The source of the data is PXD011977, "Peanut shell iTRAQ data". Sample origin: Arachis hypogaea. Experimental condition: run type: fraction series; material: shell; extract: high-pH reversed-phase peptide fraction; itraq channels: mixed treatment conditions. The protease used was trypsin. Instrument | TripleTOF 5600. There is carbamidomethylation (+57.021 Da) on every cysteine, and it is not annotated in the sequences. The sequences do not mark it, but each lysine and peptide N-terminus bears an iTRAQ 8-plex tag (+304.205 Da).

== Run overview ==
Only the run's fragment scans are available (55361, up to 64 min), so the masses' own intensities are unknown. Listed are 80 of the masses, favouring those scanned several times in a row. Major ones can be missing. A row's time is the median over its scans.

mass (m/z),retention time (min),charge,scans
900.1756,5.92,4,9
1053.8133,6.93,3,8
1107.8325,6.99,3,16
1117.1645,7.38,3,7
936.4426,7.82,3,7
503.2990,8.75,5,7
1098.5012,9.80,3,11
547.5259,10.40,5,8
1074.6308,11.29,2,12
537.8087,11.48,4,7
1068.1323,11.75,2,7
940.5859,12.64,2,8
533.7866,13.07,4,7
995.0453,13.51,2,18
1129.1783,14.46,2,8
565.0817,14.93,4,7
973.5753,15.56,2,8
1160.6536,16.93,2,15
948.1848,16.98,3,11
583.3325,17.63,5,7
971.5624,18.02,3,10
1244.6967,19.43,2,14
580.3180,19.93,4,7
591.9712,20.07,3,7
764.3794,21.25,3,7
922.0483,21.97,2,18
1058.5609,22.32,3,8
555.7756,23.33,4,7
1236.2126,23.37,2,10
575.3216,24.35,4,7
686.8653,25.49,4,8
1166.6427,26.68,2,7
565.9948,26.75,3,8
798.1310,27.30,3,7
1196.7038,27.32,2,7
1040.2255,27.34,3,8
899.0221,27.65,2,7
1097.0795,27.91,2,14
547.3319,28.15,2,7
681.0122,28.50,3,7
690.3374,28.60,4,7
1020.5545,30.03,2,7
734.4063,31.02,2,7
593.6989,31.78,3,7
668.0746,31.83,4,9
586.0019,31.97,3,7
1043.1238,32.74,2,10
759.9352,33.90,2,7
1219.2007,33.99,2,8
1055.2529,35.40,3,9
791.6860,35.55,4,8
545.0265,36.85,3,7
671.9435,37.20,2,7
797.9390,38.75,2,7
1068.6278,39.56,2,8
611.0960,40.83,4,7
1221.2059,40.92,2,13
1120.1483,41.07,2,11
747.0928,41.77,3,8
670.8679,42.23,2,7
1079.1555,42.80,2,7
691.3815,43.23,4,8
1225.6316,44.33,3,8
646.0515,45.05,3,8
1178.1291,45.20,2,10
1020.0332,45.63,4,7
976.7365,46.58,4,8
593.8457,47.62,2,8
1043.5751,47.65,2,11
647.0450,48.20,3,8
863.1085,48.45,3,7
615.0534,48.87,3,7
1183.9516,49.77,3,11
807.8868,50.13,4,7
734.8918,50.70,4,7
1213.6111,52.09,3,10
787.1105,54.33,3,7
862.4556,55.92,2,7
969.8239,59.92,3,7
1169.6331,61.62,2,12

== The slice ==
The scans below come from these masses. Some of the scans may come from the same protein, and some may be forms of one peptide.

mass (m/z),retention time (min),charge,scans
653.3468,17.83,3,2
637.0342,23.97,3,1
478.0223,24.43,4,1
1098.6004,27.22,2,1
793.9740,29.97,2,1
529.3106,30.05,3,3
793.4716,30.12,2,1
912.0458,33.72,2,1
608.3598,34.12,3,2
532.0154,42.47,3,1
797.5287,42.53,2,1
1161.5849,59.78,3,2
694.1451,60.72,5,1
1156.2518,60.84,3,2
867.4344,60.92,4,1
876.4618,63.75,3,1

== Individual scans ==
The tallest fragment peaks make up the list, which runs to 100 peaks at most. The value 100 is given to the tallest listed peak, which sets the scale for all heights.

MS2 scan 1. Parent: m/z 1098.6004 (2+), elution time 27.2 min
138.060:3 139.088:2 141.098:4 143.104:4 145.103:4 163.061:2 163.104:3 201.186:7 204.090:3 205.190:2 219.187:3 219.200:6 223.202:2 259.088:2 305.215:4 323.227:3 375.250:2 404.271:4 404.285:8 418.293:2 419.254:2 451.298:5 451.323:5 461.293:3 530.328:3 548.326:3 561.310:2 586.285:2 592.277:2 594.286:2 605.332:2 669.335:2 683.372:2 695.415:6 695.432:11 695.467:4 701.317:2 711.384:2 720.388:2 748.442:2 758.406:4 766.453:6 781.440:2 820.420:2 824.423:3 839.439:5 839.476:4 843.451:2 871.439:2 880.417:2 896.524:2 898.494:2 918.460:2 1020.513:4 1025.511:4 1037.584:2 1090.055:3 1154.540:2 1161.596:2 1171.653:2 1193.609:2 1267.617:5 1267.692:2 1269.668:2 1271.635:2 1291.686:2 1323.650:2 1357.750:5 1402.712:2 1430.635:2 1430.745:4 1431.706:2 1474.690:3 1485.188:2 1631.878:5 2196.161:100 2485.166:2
Ion assignments:
m/z 404.285: b1
m/z 451.323: y1
m/z 461.293: b2
m/z 530.328: b3-H2O
m/z 548.326: b3
m/z 695.432: y3
m/z 711.384: b4
m/z 766.453: y4
m/z 839.439: b5
m/z 1025.511: b7
m/z 1090.055: prec-NH3^2+
m/z 1154.540: b8
m/z 1171.653: y7
m/z 1267.617: b9
m/z 1357.750: y9
m/z 2196.161: prec
Possible sequences:
- VGSYQGEEIYAPFK, probability 90%

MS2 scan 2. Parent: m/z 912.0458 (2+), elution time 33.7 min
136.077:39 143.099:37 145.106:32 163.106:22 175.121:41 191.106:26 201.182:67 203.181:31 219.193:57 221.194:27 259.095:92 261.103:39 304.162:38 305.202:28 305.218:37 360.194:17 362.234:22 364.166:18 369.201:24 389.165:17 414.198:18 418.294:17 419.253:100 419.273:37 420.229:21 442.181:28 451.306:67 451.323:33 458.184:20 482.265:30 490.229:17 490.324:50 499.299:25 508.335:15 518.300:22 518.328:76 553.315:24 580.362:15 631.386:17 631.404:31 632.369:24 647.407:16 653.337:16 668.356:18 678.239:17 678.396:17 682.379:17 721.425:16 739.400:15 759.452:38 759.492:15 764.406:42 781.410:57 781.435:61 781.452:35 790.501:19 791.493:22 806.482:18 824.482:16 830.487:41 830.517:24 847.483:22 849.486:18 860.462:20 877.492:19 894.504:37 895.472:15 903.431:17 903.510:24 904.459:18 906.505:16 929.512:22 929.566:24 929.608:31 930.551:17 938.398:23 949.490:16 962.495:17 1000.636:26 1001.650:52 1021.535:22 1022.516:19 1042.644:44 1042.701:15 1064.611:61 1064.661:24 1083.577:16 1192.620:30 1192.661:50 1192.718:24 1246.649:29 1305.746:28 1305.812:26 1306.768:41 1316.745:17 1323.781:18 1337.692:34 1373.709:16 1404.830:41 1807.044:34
Ion assignments:
m/z 175.121: y1
m/z 419.253: b1
m/z 482.265: y4-NH3
m/z 490.324: a2
m/z 499.299: y4
m/z 518.328: b2
m/z 553.315: y5-NH3
m/z 631.404: b3
m/z 759.452: b4
m/z 764.406: y7-NH3
m/z 781.435: y7
m/z 830.517: b5
m/z 877.492: y8-NH3
m/z 894.504: y8
m/z 903.510: prec-NH3^2+
m/z 929.566: b6
m/z 1042.644: b7
m/z 1064.611: y10
m/z 1192.661: y11
m/z 1305.746: y12
m/z 1306.768: b10-H2O
m/z 1404.830: y13
Possible sequences:
- NVLQAVIPNAPNLR, probability 99%

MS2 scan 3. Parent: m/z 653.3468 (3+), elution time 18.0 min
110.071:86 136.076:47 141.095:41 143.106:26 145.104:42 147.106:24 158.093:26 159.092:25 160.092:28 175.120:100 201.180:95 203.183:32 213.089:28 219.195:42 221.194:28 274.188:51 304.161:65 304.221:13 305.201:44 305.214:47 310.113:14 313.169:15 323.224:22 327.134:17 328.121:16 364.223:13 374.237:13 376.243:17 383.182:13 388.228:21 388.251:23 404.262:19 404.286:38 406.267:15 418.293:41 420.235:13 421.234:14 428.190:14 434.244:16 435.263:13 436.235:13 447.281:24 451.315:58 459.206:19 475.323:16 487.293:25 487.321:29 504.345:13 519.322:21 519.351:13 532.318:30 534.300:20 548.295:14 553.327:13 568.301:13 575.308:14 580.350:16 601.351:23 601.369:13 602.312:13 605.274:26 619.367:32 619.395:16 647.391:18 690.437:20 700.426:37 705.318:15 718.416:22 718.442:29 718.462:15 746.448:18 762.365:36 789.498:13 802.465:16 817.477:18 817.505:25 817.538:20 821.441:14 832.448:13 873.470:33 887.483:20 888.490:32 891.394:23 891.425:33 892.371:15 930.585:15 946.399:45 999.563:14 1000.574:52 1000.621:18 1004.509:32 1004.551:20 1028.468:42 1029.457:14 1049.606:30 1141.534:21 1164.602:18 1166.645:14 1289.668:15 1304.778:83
Ion assignments:
m/z 110.071: imm. H
m/z 158.093: y1-NH3
m/z 159.092: imm. W
m/z 175.120: y1
m/z 304.161: y2
m/z 305.214: tag ion
m/z 404.286: b1
m/z 504.345: a2
m/z 601.369: b3-H2O
m/z 619.367: b3
m/z 700.426: b4-H2O
m/z 705.318: y6
m/z 718.442: b4
m/z 762.365: y7
m/z 817.505: b5
m/z 891.394: y8
m/z 930.585: b6
m/z 1028.468: y9
m/z 1141.534: y10
Possible sequences:
- VQSVVIHEGGWGTER, probability 99%

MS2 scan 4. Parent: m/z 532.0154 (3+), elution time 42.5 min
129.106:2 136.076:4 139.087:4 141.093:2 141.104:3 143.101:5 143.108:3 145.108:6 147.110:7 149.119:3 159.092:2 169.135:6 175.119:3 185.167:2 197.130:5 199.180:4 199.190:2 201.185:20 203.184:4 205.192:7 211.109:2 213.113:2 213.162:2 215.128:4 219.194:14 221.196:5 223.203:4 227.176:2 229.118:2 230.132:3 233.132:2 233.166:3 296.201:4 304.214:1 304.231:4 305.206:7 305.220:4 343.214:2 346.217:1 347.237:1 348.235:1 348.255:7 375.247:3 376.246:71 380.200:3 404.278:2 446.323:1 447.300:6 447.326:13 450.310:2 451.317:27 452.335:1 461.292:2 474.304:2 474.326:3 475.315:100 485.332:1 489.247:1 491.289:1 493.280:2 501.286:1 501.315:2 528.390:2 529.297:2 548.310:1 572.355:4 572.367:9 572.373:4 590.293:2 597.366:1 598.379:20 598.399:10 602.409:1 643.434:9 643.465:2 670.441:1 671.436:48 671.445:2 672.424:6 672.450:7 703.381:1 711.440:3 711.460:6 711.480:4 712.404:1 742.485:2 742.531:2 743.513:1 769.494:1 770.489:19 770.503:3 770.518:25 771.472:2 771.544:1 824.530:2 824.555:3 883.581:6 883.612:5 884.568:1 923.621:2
Ion assignments:
m/z 199.180: int LL-CO
m/z 227.176: int LL
m/z 348.255: a1
m/z 376.246: b1
m/z 447.326: a2
m/z 451.317: y1
m/z 475.315: b2
m/z 572.373: b3
m/z 598.379: y2
m/z 671.436: b4
m/z 711.480: y3
m/z 770.503: b5
m/z 824.555: y4
m/z 883.581: b6
m/z 923.621: y5
Possible sequences:
- AVPVVLLFK, probability 99%

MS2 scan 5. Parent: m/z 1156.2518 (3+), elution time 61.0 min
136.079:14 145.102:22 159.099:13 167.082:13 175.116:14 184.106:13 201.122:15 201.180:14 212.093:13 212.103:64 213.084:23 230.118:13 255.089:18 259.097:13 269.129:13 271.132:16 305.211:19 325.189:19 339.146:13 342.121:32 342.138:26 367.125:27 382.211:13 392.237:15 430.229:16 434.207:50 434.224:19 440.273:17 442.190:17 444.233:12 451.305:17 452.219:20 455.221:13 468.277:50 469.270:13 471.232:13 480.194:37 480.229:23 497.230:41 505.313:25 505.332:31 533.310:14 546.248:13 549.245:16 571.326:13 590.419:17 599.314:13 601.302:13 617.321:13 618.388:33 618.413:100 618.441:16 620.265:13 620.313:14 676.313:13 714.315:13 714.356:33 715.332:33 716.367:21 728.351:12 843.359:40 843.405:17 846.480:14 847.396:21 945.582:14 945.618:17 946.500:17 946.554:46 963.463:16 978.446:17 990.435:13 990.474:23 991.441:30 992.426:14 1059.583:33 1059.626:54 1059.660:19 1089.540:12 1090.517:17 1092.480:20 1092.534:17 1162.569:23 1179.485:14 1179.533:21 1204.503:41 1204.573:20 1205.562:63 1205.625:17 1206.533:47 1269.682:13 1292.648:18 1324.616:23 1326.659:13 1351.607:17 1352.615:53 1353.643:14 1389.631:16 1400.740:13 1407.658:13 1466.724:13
Ion assignments:
m/z 175.116: y1
m/z 305.211: tag ion
m/z 434.224: y4
m/z 505.332: b2
m/z 549.245: y5
m/z 590.419: a3
m/z 618.413: b3
m/z 847.396: y8
m/z 945.582: b6
m/z 978.446: y9
m/z 1059.626: b7
m/z 1092.480: y10
m/z 1179.533: y11
m/z 1204.573: y22^2+
m/z 1389.631: y13-H2O
m/z 1400.740: b10
m/z 1407.658: y13
Possible sequences:
- SLLPMVNPDEIVFGGWDISNMNLADAMGR, probability 90%

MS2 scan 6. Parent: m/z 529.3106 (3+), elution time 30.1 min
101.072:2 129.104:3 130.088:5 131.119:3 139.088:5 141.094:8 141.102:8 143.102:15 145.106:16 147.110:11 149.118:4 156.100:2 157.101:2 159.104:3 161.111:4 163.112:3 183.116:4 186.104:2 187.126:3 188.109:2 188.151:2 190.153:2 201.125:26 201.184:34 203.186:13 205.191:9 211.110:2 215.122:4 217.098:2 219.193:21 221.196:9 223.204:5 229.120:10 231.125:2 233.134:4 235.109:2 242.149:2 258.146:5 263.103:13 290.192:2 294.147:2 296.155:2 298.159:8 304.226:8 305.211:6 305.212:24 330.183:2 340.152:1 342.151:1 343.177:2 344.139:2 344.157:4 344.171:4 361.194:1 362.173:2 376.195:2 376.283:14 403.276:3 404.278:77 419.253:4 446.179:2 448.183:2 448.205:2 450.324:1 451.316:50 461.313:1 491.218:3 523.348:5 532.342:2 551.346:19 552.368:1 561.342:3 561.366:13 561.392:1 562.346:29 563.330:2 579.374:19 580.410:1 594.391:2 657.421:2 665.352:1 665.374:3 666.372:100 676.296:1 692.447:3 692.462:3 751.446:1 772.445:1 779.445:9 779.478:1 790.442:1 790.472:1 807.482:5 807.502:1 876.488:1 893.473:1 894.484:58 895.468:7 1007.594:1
Ion assignments:
m/z 242.149: int LQ
m/z 263.103: int FD
m/z 290.192: y2^2+
m/z 305.211: tag ion
m/z 376.283: a1
m/z 404.278: b1
m/z 451.316: y1
m/z 523.348: a2
m/z 551.346: b2
m/z 561.366: y2-H2O
m/z 562.346: y2-NH3
m/z 579.374: y2
m/z 666.372: b3
m/z 692.462: y3
m/z 807.482: y4
m/z 894.484: b5
Possible sequences:
- VFDIDLQK, probability 99%

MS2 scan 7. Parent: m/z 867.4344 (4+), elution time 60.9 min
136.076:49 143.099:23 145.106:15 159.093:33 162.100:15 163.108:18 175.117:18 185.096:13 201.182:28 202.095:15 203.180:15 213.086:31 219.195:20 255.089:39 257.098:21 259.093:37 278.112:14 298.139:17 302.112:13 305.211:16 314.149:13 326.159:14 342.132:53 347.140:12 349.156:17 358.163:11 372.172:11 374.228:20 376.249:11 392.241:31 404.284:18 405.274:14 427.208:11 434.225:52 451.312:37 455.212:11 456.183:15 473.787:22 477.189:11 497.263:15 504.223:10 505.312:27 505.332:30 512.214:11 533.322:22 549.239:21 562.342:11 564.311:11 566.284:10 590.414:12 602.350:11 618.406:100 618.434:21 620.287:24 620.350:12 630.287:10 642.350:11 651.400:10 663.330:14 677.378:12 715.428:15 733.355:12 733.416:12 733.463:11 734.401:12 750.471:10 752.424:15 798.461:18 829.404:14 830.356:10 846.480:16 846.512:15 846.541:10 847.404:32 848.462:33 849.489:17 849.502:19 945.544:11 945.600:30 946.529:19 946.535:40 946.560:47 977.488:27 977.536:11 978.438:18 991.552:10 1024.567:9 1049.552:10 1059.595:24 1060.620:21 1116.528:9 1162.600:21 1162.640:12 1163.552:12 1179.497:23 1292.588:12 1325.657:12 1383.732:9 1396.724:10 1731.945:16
Same neutral mass as scan 5, in a different charge state and at about the same time. Shared peaks include scan 5's b2, b3, y1, y4, y5, y8 and y9.
Ion assignments:
m/z 159.093: imm. W
m/z 175.117: y1
m/z 305.211: tag ion
m/z 392.241: b1
m/z 434.225: y4
m/z 455.212: int PDEI
m/z 505.332: b2
m/z 549.239: y5
m/z 590.414: a3
m/z 618.406: b3
m/z 620.287: y6
m/z 733.355: y7
m/z 829.404: y8-H2O
m/z 846.512: b5
m/z 847.404: y8
m/z 978.438: y9
m/z 1059.595: b7
m/z 1179.497: y11
m/z 1292.588: y12
m/z 1383.732: b10-NH3
Possible sequences:
- SLLPMVNPDEIVFGGWDISNMNLADAMGR, probability 90%

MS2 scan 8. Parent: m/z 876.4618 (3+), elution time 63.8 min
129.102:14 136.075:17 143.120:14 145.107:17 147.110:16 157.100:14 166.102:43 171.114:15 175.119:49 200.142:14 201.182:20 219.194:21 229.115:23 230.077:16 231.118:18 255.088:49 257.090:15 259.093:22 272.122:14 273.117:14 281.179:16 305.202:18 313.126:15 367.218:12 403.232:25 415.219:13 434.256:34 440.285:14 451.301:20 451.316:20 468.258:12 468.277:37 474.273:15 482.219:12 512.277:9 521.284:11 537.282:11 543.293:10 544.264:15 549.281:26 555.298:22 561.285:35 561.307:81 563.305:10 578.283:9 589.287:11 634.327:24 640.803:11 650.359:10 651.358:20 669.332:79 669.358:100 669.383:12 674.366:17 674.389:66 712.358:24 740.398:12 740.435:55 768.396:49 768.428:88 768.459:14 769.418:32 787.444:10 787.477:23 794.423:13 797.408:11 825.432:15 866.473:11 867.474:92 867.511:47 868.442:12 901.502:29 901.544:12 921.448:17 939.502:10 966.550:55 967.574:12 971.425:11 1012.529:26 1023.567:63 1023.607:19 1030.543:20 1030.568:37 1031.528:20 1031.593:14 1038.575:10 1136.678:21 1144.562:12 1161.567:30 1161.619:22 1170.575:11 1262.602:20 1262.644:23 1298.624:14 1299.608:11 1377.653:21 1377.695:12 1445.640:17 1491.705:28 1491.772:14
Ion assignments:
m/z 136.075: imm. Y
m/z 171.114: int GL
m/z 175.119: y1
m/z 230.077: int ND
m/z 273.117: y2-NH3
m/z 403.232: y3
m/z 440.285: a1
m/z 468.277: b1
m/z 474.273: y4
m/z 543.293: y5-H2O
m/z 544.264: y5-NH3
m/z 555.298: b2
m/z 561.307: y5
m/z 669.358: b3
m/z 674.389: y6
m/z 768.428: b4
m/z 787.477: y7
m/z 867.474: b5
m/z 901.502: y8
m/z 966.550: b6
m/z 1012.529: y9-H2O
m/z 1023.567: b7
m/z 1030.543: y9
m/z 1136.678: b8
m/z 1144.562: y10-NH3
m/z 1262.644: y11
m/z 1377.653: y12
m/z 1491.705: y13
Possible sequences:
- YSNVVVGLNDTMENLLSALDR, probability 99%

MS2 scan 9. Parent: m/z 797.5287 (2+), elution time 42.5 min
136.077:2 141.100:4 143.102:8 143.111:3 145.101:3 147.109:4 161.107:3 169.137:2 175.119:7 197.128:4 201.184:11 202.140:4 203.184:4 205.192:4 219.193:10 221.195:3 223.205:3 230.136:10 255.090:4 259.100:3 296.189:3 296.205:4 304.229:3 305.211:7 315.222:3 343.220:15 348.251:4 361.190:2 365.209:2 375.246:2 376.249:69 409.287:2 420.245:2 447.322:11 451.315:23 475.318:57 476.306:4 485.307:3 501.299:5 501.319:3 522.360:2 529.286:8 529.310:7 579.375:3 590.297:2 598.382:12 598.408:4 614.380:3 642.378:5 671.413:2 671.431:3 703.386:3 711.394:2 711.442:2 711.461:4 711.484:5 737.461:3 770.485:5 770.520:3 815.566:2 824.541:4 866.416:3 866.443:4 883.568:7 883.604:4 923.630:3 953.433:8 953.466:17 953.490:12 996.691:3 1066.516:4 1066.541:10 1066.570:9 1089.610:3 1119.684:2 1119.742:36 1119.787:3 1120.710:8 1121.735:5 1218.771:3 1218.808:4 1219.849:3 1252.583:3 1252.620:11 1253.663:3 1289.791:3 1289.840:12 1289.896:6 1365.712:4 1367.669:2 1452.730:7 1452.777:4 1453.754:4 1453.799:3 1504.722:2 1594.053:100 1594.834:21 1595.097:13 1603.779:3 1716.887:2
The same neutral mass as scan 4, at another charge and at about the same time. Shared peaks include that scan's b1, b2, b4, b5, y1, y2, y4 and y5.
Ion assignments:
m/z 305.211: tag ion
m/z 348.251: a1
m/z 376.249: b1
m/z 447.322: a2
m/z 451.315: y1
m/z 475.318: b2
m/z 522.360: int PVVLL
m/z 598.382: y2
m/z 671.431: b4
m/z 711.461: y3
m/z 770.520: b5
m/z 824.541: y4
m/z 883.604: b6
m/z 923.630: y5
m/z 996.691: b7
m/z 1119.742: y7
m/z 1218.808: y8
m/z 1594.053: prec
Possible sequences:
- AVPVVLLFK, probability 99%

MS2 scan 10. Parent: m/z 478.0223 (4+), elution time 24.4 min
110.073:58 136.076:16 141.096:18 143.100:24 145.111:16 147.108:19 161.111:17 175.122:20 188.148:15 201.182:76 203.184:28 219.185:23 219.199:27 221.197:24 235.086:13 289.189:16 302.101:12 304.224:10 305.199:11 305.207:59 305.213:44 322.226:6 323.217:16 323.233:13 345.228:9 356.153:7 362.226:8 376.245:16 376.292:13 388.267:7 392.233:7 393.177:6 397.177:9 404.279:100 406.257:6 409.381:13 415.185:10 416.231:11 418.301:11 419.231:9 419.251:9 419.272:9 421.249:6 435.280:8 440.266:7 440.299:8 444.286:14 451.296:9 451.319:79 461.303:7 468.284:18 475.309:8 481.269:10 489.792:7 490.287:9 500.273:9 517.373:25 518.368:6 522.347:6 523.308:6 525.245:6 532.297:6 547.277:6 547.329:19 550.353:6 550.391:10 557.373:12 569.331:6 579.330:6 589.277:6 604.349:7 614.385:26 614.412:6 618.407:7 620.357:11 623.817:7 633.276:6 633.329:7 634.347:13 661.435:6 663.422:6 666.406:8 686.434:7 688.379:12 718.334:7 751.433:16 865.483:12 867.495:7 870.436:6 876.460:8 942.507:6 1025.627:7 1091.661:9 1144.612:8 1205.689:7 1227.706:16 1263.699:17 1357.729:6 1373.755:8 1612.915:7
Ion assignments:
m/z 110.073: imm. H
m/z 136.076: imm. Y
m/z 302.101: int EGD
m/z 305.213: tag ion
m/z 376.292: a1
m/z 404.279: b1
m/z 415.185: int LEGD
m/z 451.319: y1
m/z 481.269: y5-NH3^2+
m/z 489.792: y5^2+
m/z 517.373: b2
m/z 614.385: y2
m/z 618.407: a3
m/z 751.433: y3
m/z 865.483: y4
m/z 1091.661: y6
m/z 1263.699: y8
Possible sequences:
- VLEGDLLNHYK, probability 99%

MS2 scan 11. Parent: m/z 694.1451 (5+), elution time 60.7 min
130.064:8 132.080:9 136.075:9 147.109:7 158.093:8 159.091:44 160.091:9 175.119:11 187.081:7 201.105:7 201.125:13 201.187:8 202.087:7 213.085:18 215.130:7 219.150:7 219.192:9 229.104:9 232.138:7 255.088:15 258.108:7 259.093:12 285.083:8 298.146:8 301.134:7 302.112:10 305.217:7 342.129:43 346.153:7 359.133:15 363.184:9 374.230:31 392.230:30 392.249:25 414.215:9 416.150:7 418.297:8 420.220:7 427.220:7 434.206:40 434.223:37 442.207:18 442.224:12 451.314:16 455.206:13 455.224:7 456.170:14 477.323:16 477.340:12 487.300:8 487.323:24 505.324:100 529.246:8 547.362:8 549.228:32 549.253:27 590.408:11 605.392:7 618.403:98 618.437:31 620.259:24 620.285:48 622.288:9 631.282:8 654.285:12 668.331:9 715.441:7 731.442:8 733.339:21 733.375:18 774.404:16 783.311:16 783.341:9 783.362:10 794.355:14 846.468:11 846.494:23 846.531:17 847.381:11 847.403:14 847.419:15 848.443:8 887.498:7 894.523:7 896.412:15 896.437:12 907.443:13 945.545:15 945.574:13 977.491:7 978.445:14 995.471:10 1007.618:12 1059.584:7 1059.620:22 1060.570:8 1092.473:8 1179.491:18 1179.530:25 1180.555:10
Same neutral mass as scan 7, at another charge and at about the same time. The peaks in common include that scan's b2, b3, b5, y1, y4, y6, y8 and y9.
Ion assignments:
m/z 158.093: y1-NH3
m/z 159.091: imm. W
m/z 175.119: y1
m/z 232.138: y2
m/z 258.108: int ADA
m/z 342.129: int PDE
m/z 346.153: y3-NH3
m/z 359.133: int GWD
m/z 363.184: y3
m/z 392.249: b1
m/z 434.223: y4
m/z 456.170: int NPDE
m/z 477.340: a2
m/z 487.323: b2-H2O
m/z 505.324: b2
m/z 549.253: y5
m/z 590.408: a3
m/z 618.403: b3
m/z 620.285: y6
m/z 733.375: y7
m/z 846.494: b5
m/z 847.403: y8
m/z 945.574: b6
m/z 978.445: y9
m/z 1059.620: b7
m/z 1092.473: y10
m/z 1179.530: y11
Possible sequences:
- SLLPMVNPDEIVFGGWDISNMNLADAMGR, probability 99%

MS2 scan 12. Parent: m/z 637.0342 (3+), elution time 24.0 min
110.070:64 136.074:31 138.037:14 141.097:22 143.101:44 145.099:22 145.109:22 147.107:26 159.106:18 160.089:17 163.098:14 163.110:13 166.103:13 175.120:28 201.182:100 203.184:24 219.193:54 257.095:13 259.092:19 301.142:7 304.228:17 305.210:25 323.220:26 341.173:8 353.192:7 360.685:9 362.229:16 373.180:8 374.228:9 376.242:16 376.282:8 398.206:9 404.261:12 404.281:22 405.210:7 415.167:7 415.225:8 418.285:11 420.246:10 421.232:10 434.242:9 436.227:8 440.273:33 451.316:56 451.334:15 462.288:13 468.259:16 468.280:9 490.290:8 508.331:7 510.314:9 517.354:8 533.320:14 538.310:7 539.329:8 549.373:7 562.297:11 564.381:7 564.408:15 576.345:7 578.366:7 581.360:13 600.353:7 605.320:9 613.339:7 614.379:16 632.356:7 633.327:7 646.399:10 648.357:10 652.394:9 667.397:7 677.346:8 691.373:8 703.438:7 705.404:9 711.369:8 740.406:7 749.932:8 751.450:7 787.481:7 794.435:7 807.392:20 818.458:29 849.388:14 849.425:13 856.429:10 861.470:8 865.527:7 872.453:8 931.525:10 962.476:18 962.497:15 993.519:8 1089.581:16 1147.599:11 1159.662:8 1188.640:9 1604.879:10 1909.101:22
Same neutral mass as scan 10, in a different charge state and at about the same time. Shared peaks include scan 10's b1, y1, y2 and y3.
Ion assignments:
m/z 110.070: imm. H
m/z 136.074: imm. Y
m/z 305.210: tag ion
m/z 376.282: a1
m/z 404.281: b1
m/z 451.316: y1
m/z 614.379: y2
m/z 632.356: y8^2+
m/z 646.399: b3
m/z 648.357: b9^2+
m/z 703.438: b4
m/z 751.450: y3
m/z 818.458: b5
m/z 931.525: b6
m/z 1909.101: prec
Possible sequences:
- VLEGDLLNHYK, probability 98%

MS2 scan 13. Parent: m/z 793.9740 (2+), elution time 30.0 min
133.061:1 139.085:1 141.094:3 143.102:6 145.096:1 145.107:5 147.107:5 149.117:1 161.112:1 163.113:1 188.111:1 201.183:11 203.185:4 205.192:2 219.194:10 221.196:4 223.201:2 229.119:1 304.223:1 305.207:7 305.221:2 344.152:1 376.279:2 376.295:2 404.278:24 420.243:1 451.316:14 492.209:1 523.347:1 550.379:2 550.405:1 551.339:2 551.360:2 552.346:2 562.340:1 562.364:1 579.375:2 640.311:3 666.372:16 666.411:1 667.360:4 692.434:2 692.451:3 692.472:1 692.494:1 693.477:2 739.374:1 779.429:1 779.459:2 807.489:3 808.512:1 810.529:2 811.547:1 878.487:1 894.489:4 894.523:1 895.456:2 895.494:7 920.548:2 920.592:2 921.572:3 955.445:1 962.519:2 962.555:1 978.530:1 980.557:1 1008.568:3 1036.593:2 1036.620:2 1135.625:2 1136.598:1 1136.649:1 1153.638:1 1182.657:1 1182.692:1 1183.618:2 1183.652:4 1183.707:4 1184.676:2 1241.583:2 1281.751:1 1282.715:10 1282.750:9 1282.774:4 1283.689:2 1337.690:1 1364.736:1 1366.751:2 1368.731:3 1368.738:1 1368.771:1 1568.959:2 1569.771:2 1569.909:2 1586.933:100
Ion assignments:
m/z 376.279: a1
m/z 404.278: b1
m/z 451.316: y1
m/z 523.347: a2
m/z 551.339: b2
m/z 552.346: b2 M+1
m/z 562.340: y2-NH3
m/z 579.375: y2
m/z 666.372: b3
m/z 692.451: y3
m/z 779.459: b4
m/z 807.489: y4
m/z 894.489: b5
m/z 895.494: b5 M+1
m/z 1135.625: b7
m/z 1182.657: y7
m/z 1183.652: y7 M+1
Possible sequences:
- VFDIDLQK at M+1, probability 99%

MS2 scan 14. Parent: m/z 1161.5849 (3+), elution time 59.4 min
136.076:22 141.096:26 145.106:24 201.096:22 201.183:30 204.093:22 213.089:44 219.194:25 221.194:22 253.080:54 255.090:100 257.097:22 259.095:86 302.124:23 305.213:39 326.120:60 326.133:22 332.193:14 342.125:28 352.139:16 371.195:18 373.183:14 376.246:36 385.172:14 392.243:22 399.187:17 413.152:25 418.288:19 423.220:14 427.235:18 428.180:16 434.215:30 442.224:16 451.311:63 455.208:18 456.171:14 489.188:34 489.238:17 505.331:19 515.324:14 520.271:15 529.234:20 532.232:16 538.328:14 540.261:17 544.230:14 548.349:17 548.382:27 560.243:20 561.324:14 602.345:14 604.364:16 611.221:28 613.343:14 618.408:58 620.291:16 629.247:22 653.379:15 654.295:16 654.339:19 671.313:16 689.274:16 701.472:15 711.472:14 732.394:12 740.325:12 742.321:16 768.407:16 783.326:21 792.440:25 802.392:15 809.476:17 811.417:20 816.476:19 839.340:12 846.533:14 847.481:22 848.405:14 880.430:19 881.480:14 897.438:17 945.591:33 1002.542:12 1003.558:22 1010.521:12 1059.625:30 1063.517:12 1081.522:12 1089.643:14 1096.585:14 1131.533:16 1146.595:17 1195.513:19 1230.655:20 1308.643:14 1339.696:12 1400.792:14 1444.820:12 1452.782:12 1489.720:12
Against scan 5, the neutral mass is about 16.00 Da heavier. Recurring here: that scan's b2, b3, b6, b7 and y4. Moved by the same mass: scan 5's y11 to 1195.513.
Ion assignments:
m/z 305.213: tag ion
m/z 392.243: b1
m/z 434.215: y4
m/z 505.331: b2
m/z 618.408: b3
m/z 620.291: y6
m/z 945.591: b6
m/z 1059.625: b7
m/z 1131.533: y11-CH4SO
m/z 1195.513: y11
m/z 1489.720: y27^2+
Possible sequences:
- SLLPMVNPDEIVFGGWDISNM[Oxidation]NLADAMGR, probability 90%

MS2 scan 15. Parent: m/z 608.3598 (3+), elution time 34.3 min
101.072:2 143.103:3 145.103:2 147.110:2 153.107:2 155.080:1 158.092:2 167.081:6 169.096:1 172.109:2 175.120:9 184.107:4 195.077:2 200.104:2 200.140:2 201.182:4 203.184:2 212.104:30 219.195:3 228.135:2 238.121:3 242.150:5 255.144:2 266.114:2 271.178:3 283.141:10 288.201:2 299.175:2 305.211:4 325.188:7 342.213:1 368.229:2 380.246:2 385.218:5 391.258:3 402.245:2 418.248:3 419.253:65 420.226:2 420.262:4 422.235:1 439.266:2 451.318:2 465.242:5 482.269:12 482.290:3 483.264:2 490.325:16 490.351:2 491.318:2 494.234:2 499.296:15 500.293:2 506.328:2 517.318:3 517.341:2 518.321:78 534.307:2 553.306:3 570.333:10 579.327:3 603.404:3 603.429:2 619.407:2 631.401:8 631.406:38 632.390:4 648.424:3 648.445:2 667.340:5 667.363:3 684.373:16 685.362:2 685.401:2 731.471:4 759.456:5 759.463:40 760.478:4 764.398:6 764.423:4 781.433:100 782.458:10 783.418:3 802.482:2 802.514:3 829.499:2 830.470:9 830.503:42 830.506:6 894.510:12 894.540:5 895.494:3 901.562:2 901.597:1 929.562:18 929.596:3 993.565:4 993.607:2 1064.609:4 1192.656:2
The same neutral mass as scan 2, at another charge. Shared peaks include that scan's b5, b6, y1, y4, y7, y8, y10 and y11.
Ion assignments:
m/z 101.072: imm. Q
m/z 158.092: y1-NH3
m/z 169.096: int AP
m/z 175.120: y1
m/z 184.107: int PN-CO
m/z 200.104: int QA
m/z 212.104: int PN
m/z 242.150: int LQ
m/z 271.178: y2-NH3
m/z 283.141: int PNA
m/z 288.201: y2
m/z 305.211: tag ion
m/z 325.188: int IPN
m/z 385.218: y3-NH3
m/z 391.258: a1
m/z 402.245: y3
m/z 419.253: b1
m/z 482.269: y4-NH3
m/z 490.325: a2
m/z 494.234: int PNAPN
m/z 499.296: y4
m/z 518.321: b2
m/z 553.306: y5-NH3
m/z 570.333: y5
m/z 603.404: a3
m/z 631.406: b3
m/z 667.340: y6-NH3
m/z 684.373: y6
m/z 731.471: a4
m/z 759.463: b4
m/z 764.398: y7-NH3
m/z 781.433: y7
m/z 830.503: b5
m/z 894.510: y8
m/z 929.562: b6
m/z 993.565: y9
m/z 1064.609: y10
m/z 1192.656: y11
Possible sequences:
- NVLQAVIPNAPNLR, probability 99%

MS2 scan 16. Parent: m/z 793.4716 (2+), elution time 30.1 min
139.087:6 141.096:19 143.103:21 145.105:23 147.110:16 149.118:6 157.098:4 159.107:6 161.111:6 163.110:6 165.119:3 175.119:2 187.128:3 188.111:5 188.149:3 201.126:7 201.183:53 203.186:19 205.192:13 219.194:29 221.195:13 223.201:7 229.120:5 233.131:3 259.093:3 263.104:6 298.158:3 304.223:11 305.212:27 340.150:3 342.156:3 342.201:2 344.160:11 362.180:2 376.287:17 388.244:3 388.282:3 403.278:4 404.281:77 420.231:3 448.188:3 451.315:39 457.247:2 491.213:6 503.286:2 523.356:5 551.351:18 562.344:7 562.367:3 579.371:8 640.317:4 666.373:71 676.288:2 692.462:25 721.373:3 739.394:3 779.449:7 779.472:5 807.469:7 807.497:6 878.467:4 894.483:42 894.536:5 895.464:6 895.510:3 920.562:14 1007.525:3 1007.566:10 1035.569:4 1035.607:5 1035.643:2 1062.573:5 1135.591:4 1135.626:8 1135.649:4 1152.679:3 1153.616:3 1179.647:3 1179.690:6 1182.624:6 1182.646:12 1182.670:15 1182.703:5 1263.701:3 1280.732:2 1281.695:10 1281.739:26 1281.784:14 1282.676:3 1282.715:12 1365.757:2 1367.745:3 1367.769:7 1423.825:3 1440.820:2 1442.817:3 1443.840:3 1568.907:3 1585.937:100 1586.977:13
Same neutral mass as scan 6, at another charge and at about the same time. The peaks in common include scan 6's b1, b2, b3, b5, y1, y2, y3 and y4.
Ion assignments:
m/z 305.212: tag ion
m/z 342.201: int IDL
m/z 376.287: a1
m/z 404.281: b1
m/z 451.315: y1
m/z 491.213: int FDID
m/z 523.356: a2
m/z 551.351: b2
m/z 562.344: y2-NH3
m/z 579.371: y2
m/z 666.373: b3
m/z 692.462: y3
m/z 779.449: b4
m/z 807.497: y4
m/z 894.483: b5
m/z 920.562: y5
m/z 1007.566: b6
m/z 1035.607: y6
m/z 1135.626: b7
m/z 1182.670: y7
m/z 1585.937: prec
Possible sequences:
- VFDIDLQK, probability 99%

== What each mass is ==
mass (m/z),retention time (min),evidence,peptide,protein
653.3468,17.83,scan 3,VQSVVIHEGGWGTER,a variant or close relative of Bet v I/Major latex protein domain-containing protein (A0A445BN93)
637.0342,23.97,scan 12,VLEGDLLNHYK,Bet v I/Major latex protein domain-containing protein (A0A445BN93)
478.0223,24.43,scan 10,VLEGDLLNHYK,Bet v I/Major latex protein domain-containing protein (A0A445BN93)
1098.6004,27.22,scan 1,VGSYQGEEIYAPFK,inositol-3-phosphate synthase (A0A444ZX63)
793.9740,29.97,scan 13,VFDIDLQK at M+1,inositol-3-phosphate synthase (A0A444ZX63)
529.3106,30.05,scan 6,VFDIDLQK,inositol-3-phosphate synthase (A0A444ZX63)
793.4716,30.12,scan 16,VFDIDLQK,inositol-3-phosphate synthase (A0A444ZX63)
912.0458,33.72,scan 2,NVLQAVIPNAPNLR,PRISE-like Rossmann-fold domain-containing protein (A0A445D0U4)
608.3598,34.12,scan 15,NVLQAVIPNAPNLR,PRISE-like Rossmann-fold domain-containing protein (A0A445D0U4)
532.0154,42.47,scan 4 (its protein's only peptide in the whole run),AVPVVLLFK,Thioredoxin domain-containing protein (A0A444X3Q7) (rests on one peptide)
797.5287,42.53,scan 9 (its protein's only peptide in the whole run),AVPVVLLFK,Thioredoxin domain-containing protein (A0A444X3Q7) (rests on one peptide)
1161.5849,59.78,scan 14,SLLPMVNPDEIVFGGWDISNM[Oxidation]NLADAMGR,inositol-3-phosphate synthase (A0A444ZX63)
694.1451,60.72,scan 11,SLLPMVNPDEIVFGGWDISNMNLADAMGR,inositol-3-phosphate synthase (A0A444ZX63)
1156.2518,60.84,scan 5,SLLPMVNPDEIVFGGWDISNMNLADAMGR,inositol-3-phosphate synthase (A0A444ZX63)
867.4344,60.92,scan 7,SLLPMVNPDEIVFGGWDISNMNLADAMGR,inositol-3-phosphate synthase (A0A444ZX63)
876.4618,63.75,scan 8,YSNVVVGLNDTMENLLSALDR,inositol-3-phosphate synthase (A0A444ZX63)

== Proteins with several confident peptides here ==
- Scans 1, 5, 6, 7, 8, 11, 13, 14 and 16: 4 peptides of inositol-3-phosphate synthase (Ahy_A03g011898, A0A444ZX63). These scans cover residues 113-155, 158-165 and 236-256 of its 510 residues.
- Scans 3, 10 and 12: 2 peptides of Bet v I/Major latex protein domain-containing protein (Ahy_A09g045792, A0A445BN93) or of its close relatives.